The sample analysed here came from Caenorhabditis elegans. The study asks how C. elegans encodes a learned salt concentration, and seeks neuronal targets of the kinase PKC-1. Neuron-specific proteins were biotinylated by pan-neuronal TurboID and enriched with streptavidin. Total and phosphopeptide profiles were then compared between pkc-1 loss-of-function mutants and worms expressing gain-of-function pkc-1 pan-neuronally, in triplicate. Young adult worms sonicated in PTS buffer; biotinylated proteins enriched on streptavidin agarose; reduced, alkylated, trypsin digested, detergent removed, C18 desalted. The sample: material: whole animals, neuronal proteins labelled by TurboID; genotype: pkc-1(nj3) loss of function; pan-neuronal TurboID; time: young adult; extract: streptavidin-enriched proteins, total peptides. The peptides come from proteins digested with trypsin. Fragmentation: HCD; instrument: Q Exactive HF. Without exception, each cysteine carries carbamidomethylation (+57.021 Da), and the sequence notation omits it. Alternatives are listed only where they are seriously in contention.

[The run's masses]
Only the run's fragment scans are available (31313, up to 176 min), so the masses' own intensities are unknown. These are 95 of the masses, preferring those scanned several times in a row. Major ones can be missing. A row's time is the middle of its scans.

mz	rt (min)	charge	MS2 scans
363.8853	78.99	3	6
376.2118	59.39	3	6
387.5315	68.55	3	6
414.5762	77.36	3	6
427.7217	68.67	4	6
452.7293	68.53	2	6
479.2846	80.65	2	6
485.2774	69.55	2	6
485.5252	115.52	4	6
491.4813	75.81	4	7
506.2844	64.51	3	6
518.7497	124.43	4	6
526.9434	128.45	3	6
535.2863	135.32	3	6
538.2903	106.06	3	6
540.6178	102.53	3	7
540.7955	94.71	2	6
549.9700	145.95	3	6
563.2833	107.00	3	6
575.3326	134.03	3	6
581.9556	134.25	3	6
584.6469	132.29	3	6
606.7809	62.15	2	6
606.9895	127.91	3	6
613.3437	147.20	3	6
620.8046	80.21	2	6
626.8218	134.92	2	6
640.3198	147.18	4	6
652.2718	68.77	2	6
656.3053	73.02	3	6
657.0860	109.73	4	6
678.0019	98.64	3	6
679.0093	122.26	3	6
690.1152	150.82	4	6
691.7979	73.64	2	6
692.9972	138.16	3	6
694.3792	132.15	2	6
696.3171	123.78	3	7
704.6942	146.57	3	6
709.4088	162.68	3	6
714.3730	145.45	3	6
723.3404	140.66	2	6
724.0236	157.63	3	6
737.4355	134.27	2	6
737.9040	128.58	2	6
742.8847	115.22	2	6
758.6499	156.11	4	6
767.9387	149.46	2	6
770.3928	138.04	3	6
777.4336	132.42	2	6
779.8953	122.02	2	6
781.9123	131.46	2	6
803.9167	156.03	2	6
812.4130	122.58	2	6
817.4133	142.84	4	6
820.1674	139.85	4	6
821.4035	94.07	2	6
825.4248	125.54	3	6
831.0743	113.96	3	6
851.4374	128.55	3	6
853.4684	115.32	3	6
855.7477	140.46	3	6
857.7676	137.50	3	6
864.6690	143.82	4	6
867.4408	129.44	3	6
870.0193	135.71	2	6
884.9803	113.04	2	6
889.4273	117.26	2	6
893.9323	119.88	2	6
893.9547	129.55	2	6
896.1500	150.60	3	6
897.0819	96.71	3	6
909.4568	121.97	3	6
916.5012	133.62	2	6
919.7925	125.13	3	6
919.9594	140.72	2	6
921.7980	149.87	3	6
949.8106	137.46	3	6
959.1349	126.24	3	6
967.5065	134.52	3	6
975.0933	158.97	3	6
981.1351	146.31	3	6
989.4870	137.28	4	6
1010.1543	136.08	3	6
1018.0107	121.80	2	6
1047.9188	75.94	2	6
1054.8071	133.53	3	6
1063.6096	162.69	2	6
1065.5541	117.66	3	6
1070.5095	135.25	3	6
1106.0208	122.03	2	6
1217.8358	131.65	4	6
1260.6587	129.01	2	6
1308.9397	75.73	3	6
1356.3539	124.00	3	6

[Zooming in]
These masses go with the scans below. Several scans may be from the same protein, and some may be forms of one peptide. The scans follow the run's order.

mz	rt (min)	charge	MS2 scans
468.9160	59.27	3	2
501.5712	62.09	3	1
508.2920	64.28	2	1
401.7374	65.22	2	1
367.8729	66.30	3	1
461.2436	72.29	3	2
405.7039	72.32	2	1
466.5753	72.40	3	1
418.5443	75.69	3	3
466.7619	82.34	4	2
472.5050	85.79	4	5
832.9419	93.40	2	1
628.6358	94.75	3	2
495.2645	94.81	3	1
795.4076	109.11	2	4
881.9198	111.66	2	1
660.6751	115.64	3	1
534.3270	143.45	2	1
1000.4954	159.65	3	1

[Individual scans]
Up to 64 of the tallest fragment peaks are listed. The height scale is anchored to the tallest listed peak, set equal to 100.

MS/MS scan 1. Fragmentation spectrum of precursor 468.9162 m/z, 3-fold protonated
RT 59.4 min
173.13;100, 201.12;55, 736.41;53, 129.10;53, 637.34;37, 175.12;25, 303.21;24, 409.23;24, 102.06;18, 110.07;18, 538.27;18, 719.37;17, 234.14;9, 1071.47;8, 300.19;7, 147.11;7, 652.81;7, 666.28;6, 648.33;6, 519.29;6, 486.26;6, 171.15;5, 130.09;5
Ion assignments: [(102.06, "immonium E"), (175.12, "y1+"), (303.21, "y2+"), (486.26, "b4+"), (519.29, "y4+"), (648.33, "y5+"), (719.37, "y6+")]
Candidate: KIDEVTAETDKR
Conf.: 0.99
Competing matches: none

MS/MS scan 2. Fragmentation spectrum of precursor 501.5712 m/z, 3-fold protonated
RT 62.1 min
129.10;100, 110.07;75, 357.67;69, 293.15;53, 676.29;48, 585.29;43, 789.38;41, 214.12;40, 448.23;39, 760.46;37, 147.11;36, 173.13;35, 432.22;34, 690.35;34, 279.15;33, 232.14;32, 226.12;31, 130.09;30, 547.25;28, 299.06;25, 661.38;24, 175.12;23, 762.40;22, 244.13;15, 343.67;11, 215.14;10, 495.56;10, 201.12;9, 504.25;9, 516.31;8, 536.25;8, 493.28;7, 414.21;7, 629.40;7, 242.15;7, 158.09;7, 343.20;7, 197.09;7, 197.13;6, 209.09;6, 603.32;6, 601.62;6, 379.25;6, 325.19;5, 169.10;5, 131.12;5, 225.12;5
Ion assignments: [(110.07, "immonium H"), (158.09, "y1-NH3+"), (175.12, "y1+"), (232.14, "y2+"), (293.15, "b4++"), (357.67, "b5++"), (414.21, "b6++"), (432.22, "y4+"), (448.23, "b3+"), (495.56, "precursor-H2O+++"), (536.25, "b8++"), (547.25, "y5+"), (585.29, "b4+"), (676.29, "y6+"), (789.38, "y7+")]
Candidate: RYQHELEDAEGR
Conf.: 0.99
Competing matches: none

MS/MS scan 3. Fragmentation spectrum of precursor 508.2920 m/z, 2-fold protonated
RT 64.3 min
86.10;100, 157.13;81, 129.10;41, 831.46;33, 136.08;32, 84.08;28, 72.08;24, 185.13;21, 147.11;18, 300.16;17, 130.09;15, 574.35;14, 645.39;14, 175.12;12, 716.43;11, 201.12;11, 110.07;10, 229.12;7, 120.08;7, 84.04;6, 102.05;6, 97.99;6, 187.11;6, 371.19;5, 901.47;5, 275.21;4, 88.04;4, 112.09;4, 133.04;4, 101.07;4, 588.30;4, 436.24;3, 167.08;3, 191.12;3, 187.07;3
Ion assignments: [(84.04, "immonium E-H2O"), (84.08, "immonium K-NH3"), (86.10, "immonium L/I"), (88.04, "immonium D"), (102.05, "immonium E"), (129.10, "y1-H2O+"), (130.09, "y1-NH3+"), (147.11, "y1+"), (157.13, "a2+"), (185.13, "b2+"), (187.07, "int DA"), (201.12, "int LD-CO"), (229.12, "int LD"), (275.21, "y2+"), (300.16, "b3+"), (371.19, "b4+"), (574.35, "y5+"), (645.39, "y6+"), (716.43, "y7+"), (831.46, "y8+")]
Candidate: ALDAAGELKK
Conf.: 0.99
Competing matches: none

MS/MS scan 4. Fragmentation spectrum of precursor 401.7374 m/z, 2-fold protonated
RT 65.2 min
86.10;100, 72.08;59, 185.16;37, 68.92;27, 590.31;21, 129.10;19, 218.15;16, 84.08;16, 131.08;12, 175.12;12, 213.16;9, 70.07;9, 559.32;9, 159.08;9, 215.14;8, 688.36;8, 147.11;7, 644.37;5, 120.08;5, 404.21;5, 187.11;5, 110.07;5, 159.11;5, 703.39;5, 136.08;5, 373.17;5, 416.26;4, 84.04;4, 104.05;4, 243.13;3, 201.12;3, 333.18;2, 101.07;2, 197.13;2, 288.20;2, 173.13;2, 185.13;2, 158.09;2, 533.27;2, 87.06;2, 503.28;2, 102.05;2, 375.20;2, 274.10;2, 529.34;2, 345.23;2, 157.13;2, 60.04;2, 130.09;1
Ion assignments: [(60.04, "immonium S"), (72.08, "immonium V"), (84.08, "immonium K-NH3"), (86.10, "immonium L/I"), (129.10, "y1-H2O+"), (130.09, "y1-NH3+"), (147.11, "y1+"), (159.11, "int SV-CO"), (185.16, "a2+"), (187.11, "int SV"), (201.12, "y2-NH3+"), (213.16, "b2+"), (218.15, "y2+"), (333.18, "y3+"), (373.17, "int SVAD"), (404.21, "y4+"), (503.28, "y5+"), (590.31, "y6+"), (703.39, "y7+")]
Candidate: VLSVADAK
Conf.: 0.99
Competing matches: none

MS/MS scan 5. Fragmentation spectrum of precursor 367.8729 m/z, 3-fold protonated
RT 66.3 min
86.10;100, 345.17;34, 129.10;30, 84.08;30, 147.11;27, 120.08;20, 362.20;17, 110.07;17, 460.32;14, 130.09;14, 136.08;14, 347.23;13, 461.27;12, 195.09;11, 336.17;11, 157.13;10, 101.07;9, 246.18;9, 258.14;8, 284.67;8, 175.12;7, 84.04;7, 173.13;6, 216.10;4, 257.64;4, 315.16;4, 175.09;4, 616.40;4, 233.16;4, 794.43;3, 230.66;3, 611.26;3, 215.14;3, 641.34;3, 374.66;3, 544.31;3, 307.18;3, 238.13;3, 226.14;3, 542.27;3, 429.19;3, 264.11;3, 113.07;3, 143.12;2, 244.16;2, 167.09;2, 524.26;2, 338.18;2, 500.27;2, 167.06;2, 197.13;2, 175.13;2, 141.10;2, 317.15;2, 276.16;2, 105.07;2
Ion assignments: [(84.04, "immonium Q-NH3"), (84.08, "immonium K-NH3"), (86.10, "immonium L/I"), (101.07, "immonium Q"), (110.07, "immonium H"), (120.08, "immonium F"), (129.10, "y1-H2O+"), (130.09, "y1-NH3+"), (143.12, "a2+"), (147.11, "y1+"), (167.09, "int GH-CO"), (195.09, "int GH"), (216.10, "int SQ"), (258.14, "y2-NH3+"), (345.17, "y3-NH3+"), (362.20, "y3+"), (429.19, "int GHSF"), (461.27, "y4+"), (524.26, "b5-H2O+"), (542.27, "b5+"), (641.34, "b6+"), (794.43, "y7+")]
Candidate: IGHSFVVSQK
Conf.: 0.98
Competing matches: none

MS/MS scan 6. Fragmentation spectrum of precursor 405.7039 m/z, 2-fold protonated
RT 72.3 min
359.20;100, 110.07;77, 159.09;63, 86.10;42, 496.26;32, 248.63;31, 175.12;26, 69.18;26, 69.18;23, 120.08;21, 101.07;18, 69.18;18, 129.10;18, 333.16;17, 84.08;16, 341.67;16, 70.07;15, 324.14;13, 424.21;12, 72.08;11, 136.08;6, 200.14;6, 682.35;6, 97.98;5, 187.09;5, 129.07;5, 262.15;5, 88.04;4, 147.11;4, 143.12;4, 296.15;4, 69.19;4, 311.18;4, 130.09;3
Ion assignments: [(70.07, "immonium P"), (101.07, "a2+"), (110.07, "immonium H"), (129.07, "b2+"), (159.09, "immonium W"), (175.12, "y1+"), (248.63, "y4++"), (262.15, "y2+"), (296.15, "int WH-CO"), (324.14, "int WH"), (333.16, "y5-NH3++"), (341.67, "y5++"), (359.20, "y3+"), (496.26, "y4+"), (682.35, "y5+")]
Candidate: GAWHPSR
Conf.: 0.98
Competing matches: none

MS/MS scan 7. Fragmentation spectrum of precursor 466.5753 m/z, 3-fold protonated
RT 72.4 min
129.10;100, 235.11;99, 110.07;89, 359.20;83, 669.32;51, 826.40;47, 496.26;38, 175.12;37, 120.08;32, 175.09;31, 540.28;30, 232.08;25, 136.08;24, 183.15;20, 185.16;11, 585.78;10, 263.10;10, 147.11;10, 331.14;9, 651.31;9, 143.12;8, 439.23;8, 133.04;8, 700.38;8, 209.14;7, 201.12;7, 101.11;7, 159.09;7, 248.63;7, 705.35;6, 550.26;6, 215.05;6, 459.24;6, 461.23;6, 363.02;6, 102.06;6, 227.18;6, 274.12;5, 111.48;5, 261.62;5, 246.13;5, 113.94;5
Against scan 6, this peptide measures about 587.31 Da heavier. Shared peaks include that scan's y1+, y3+, y4+ and y4++.
Ion assignments: [(101.11, "a1+"), (110.07, "immonium H"), (133.04, "immonium C(cam)"), (159.09, "immonium W"), (175.12, "y1+"), (248.63, "y4++"), (331.14, "int VAC"), (359.20, "y3+"), (459.24, "b4+"), (461.23, "y8-H2O++"), (496.26, "y4+"), (550.26, "y9++"), (585.78, "y10++"), (700.38, "b7+"), (826.40, "y7+")]
Candidate: KVACIGAW[+15.9949]HPSR
Conf.: 0.90
Competing matches: none

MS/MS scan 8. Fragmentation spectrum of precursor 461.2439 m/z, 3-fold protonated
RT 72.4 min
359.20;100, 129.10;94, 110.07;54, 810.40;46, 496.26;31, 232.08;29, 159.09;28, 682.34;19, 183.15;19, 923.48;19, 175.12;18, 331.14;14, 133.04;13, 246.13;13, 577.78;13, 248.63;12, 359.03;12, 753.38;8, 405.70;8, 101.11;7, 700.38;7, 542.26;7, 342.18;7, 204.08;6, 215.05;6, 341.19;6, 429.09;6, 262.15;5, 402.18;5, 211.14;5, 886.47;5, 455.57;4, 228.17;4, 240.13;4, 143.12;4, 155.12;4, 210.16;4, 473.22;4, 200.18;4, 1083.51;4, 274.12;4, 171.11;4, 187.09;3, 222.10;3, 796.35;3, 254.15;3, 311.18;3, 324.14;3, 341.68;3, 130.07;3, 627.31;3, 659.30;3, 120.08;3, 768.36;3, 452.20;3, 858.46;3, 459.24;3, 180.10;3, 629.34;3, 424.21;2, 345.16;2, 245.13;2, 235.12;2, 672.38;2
Compared with scan 7, the neutral mass is about 15.99 Da lighter. Shared peaks include that scan's b4+, b7+, y1+, y3+, y4+ and y4++. Moved by the same mass, divided by the ion's charge: scan 7's y7+ to 810.40, y9++ to 542.26, y10++ to 577.78.
Ion assignments: [(101.11, "a1+"), (110.07, "immonium H"), (133.04, "immonium C(cam)"), (143.12, "int VA-CO"), (159.09, "immonium W"), (171.11, "int VA"), (175.12, "y1+"), (180.10, "y3++"), (200.18, "a2+"), (204.08, "int AC-CO"), (210.16, "b2-H2O+"), (211.14, "b2-NH3+"), (228.17, "b2+"), (232.08, "int AC"), (235.12, "int HP"), (245.13, "y2-NH3+"), (246.13, "int CI-CO"), (248.63, "y4++"), (262.15, "y2+"), (274.12, "int CI"), (324.14, "int WH"), (331.14, "int VAC"), (341.19, "y3-H2O+"), (341.68, "y5++"), (342.18, "y3-NH3+"), (345.16, "int ACI"), (359.20, "y3+"), (402.18, "int ACIG"), (405.70, "y7++"), (452.20, "int GAWH"), (455.57, "precursor-NH3+++"), (459.24, "b4+"), (496.26, "y4+"), (542.26, "y9++"), (577.78, "y10++"), (627.31, "y11++"), (629.34, "b6+"), (672.38, "a7+"), (682.34, "y5+"), (700.38, "b7+"), (753.38, "y6+"), (810.40, "y7+"), (886.47, "b8+"), (923.48, "y8+"), (1083.51, "y9+")]
Candidate: KVACIGAWHPSR
Conf.: 0.99
Competing matches: none

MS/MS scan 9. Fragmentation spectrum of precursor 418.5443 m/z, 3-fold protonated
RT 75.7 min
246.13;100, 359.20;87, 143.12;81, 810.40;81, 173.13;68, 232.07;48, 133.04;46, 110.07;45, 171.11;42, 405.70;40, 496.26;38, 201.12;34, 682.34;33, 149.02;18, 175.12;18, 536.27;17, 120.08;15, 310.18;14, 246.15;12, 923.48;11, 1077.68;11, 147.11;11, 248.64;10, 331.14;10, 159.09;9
Relative to scan 8, the neutral mass is about 128.10 Da lighter. Shared peaks include scan 8's y1+, y3+, y4+, y4++, y5+, y7+, y7++ and y8+. Shifted by that mass: that scan's b4+ to 331.14 (b3+ here).
Ion assignments: [(110.07, "immonium H"), (133.04, "immonium C(cam)"), (143.12, "a2+"), (159.09, "immonium W"), (171.11, "b2+"), (175.12, "y1+"), (232.07, "int AC"), (248.64, "y4++"), (331.14, "b3+"), (359.20, "y3+"), (405.70, "y7++"), (496.26, "y4+"), (682.34, "y5+"), (810.40, "y7+"), (923.48, "y8+")]
Candidate: VACIGAWHPSR
Conf.: 0.99
Competing matches: none

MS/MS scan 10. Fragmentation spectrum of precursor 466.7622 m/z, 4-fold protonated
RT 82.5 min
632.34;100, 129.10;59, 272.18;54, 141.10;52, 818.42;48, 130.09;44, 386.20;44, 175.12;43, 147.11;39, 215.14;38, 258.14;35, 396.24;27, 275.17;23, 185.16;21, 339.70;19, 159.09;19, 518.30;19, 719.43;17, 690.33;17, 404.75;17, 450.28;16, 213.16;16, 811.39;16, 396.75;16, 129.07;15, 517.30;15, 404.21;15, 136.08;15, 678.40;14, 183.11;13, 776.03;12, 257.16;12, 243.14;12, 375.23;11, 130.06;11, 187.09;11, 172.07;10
Ion assignments: [(129.10, "y1-H2O+"), (130.09, "y1-NH3+"), (147.11, "y1+"), (183.11, "b2-NH3+"), (257.16, "y2-H2O+"), (258.14, "y2-NH3+"), (275.17, "y2+"), (339.70, "b6++"), (386.20, "y3-H2O+"), (396.24, "b7++"), (404.21, "y3+"), (450.28, "b4+"), (517.30, "y4+"), (678.40, "b6+")]
Candidate: KAHLVEIQVNGGTIEQK
Conf.: 0.90
Competing matches: none

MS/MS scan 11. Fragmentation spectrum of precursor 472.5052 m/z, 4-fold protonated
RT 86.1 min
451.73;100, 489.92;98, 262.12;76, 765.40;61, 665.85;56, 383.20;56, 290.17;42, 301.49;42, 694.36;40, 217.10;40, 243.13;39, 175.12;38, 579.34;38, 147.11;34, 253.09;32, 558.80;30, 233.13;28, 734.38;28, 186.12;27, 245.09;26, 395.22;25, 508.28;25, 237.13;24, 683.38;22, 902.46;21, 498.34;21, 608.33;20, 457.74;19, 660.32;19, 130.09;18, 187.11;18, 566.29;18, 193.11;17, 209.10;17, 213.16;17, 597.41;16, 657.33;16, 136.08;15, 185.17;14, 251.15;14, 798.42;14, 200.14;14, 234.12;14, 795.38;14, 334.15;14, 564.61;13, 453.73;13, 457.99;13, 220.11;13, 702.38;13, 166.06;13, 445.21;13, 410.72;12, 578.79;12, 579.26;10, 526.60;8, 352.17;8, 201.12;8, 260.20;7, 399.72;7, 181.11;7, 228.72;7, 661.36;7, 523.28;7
Ion assignments: no assignments
Candidate: unknown

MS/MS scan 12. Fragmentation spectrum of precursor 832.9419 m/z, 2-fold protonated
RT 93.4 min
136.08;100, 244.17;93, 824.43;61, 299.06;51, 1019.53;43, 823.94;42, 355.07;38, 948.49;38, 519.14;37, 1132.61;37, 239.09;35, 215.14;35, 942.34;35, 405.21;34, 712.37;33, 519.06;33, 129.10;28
Ion assignments: [(129.10, "y1-H2O+"), (136.08, "immonium Y"), (405.21, "b3+"), (712.37, "y12++"), (823.94, "precursor-H2O++"), (824.43, "precursor-NH3++"), (948.49, "y8+"), (1019.53, "y9+"), (1132.61, "y10+")]
Candidate: QLYQLAQEGFRPSK
Conf.: 0.90
Competing matches: none

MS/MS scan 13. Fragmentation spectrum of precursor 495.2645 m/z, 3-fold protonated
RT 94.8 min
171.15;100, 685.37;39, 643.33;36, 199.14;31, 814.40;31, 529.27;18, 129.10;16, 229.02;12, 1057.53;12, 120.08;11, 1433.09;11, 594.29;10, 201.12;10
Ion assignments: [(120.08, "immonium F"), (171.15, "a2+"), (199.14, "b2+"), (201.12, "int SI"), (529.27, "y8++"), (643.33, "y10++"), (685.37, "y5+"), (814.40, "y6+"), (1057.53, "y8+")]
Candidate: VVVEDKEYSIFR
Conf.: 0.90
Competing matches: none

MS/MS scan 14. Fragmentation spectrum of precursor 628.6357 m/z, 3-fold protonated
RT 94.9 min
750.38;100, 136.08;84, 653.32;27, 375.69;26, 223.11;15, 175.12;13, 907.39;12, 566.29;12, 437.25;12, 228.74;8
Ion assignments: [(136.08, "immonium Y"), (175.12, "y1+"), (223.11, "a2+"), (375.69, "y6++"), (437.25, "y3+"), (566.29, "y4+"), (653.32, "y5+"), (750.38, "y6+")]
Candidate: YSYLHENLNPSEVYR
Conf.: 0.90
Competing matches: none

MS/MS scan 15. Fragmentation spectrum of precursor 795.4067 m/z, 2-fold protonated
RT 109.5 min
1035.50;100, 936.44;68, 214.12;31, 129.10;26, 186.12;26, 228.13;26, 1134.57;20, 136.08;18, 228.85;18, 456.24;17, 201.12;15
Ion assignments: [(136.08, "immonium Y"), (186.12, "int NV-CO"), (201.12, "a2+"), (214.12, "int NV"), (228.13, "int LN"), (456.24, "b4+"), (936.44, "y7+"), (1035.50, "y8+"), (1134.57, "y9+")]
Candidate: IDLNVVYNNPICR
Conf.: 0.90
Competing matches: none

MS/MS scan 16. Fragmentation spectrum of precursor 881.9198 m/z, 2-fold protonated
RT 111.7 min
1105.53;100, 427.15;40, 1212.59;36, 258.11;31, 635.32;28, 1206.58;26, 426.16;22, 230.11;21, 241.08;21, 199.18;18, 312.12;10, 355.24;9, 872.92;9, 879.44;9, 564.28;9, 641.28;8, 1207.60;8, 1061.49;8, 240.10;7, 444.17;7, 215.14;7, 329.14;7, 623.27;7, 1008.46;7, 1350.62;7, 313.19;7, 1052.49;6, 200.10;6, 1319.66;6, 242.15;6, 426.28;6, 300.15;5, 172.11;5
Ion assignments: [(215.14, "int LT"), (230.11, "a2+"), (240.10, "b2-H2O+"), (241.08, "b2-NH3+"), (258.11, "b2+"), (300.15, "int ADL"), (312.12, "b3-NH3+"), (329.14, "b3+"), (426.16, "b4-H2O+"), (427.15, "b4-NH3+"), (444.17, "b4+"), (564.28, "y5+"), (635.32, "y6+"), (641.28, "b6-NH3+"), (872.92, "precursor-H2O++"), (879.44, "y8+"), (1105.53, "y10+"), (1206.58, "y11+"), (1319.66, "y12+")]
Candidate: QEADLTPEMIASGSWK
Conf.: 0.99
Competing matches: none

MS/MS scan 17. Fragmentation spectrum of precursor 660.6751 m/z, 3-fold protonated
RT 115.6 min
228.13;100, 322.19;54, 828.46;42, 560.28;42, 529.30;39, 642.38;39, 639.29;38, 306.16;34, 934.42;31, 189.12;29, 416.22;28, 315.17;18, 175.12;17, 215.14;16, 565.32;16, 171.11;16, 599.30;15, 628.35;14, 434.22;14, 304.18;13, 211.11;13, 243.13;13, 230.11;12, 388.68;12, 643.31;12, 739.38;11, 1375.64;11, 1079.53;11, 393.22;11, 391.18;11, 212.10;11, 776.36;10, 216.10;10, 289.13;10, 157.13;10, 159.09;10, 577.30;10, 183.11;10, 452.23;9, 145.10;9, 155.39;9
Ion assignments: [(157.13, "a2+"), (175.12, "y1+"), (289.13, "y2-NH3+"), (304.18, "b3-H2O+"), (306.16, "y2+"), (322.19, "b3+"), (388.68, "y6++"), (393.22, "b4+"), (599.30, "y16+++"), (639.29, "y5+"), (776.36, "y6+"), (934.42, "y8+"), (1375.64, "y12+")]
Candidate: ALHALVQEALGTHGFEMR
Conf.: 0.90
Competing matches: none

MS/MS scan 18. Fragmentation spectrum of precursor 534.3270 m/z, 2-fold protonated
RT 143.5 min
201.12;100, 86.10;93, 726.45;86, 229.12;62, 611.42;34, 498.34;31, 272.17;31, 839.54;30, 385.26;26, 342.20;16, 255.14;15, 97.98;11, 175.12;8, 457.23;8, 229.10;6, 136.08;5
Ion assignments: [(86.10, "immonium L/I"), (175.12, "y1+"), (201.12, "a2+"), (229.12, "b2+"), (255.14, "y2-NH3+"), (272.17, "y2+"), (342.20, "b3+"), (385.26, "y3+"), (457.23, "b4+"), (498.34, "y4+"), (611.42, "y5+"), (726.45, "y6+"), (839.54, "y7+")]
Candidate: DLIDLIIPR
Conf.: 0.99
Competing matches: none

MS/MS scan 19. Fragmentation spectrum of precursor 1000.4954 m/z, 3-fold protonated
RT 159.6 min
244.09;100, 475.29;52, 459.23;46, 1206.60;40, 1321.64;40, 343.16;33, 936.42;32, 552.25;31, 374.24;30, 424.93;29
Ion assignments: [(244.09, "b2+"), (343.16, "b3+"), (374.24, "y4+"), (459.23, "int PVFD"), (475.29, "y5+"), (1206.60, "y12+"), (1321.64, "y13+")]
Candidate: ENVVGVFLPVFDAYQDGPDAYDLTGLGK
Conf.: 0.60
Competing matches: something unlisted 0.40

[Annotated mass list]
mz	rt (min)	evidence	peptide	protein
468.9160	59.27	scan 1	KIDEVTAETDKR	SAP domain-containing protein (Q9N3G0)
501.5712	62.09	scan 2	RYQHELEDAEGR	unc-15
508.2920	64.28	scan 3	ALDAAGELKK	alh-13
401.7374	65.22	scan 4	VLSVADAK	SAP domain-containing protein (Q9N3G0)
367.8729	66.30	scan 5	IGHSFVVSQK	hcf-1
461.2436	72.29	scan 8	KVACIGAWHPSR	rpl-3
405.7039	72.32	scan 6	GAWHPSR	rpl-3
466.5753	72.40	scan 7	KVACIGAW[+15.9949]HPSR	rpl-3
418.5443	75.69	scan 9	VACIGAWHPSR	rpl-3
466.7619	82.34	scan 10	KAHLVEIQVNGGTIEQK	rpl-3
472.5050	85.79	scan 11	unknown	-
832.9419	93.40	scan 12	QLYQLAQEGFRPSK	fars-1
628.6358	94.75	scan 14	YSYLHENLNPSEVYR	alh-13
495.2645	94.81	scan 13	VVVEDKEYSIFR	10 kDa heat shock protein, mitochondrial (Q965Q1)
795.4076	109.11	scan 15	IDLNVVYNNPICR	fars-1
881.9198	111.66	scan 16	QEADLTPEMIASGSWK	fars-1
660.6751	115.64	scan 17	ALHALVQEALGTHGFEMR	alh-13
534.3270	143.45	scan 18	DLIDLIIPR	alh-13
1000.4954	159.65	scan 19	ENVVGVFLPVFDAYQDGPDAYDLTGLGK (uncertain)	vha-14, if the peptide is right

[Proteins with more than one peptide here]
- Scans 1 and 4: 2 peptides of SAP domain-containing protein (CELE_Y53G8AR.6, Q9N3G0). These scans cover residues 2-9 and 115-126 of its 253 residues.
- Scans 3, 14, 17 and 18: 4 peptides of Probable delta-1-pyrroline-5-carboxylate synthase (alh-13, P54889). These scans cover residues 509-526, 546-554 and 775-799 of its 802 residues.
- Scans 6, 7, 8, 9 and 10: 4 peptides of Large ribosomal subunit protein uL3 (rpl-3, P50880). These scans cover residues 177-193 and 250-261 of its 401 residues.
- Scans 12, 15 and 16: 3 peptides of phenylalanine--tRNA ligase (fars-1, Q9GYS8). These scans cover residues 244-259, 391-404 and 537-549 of its 552 residues.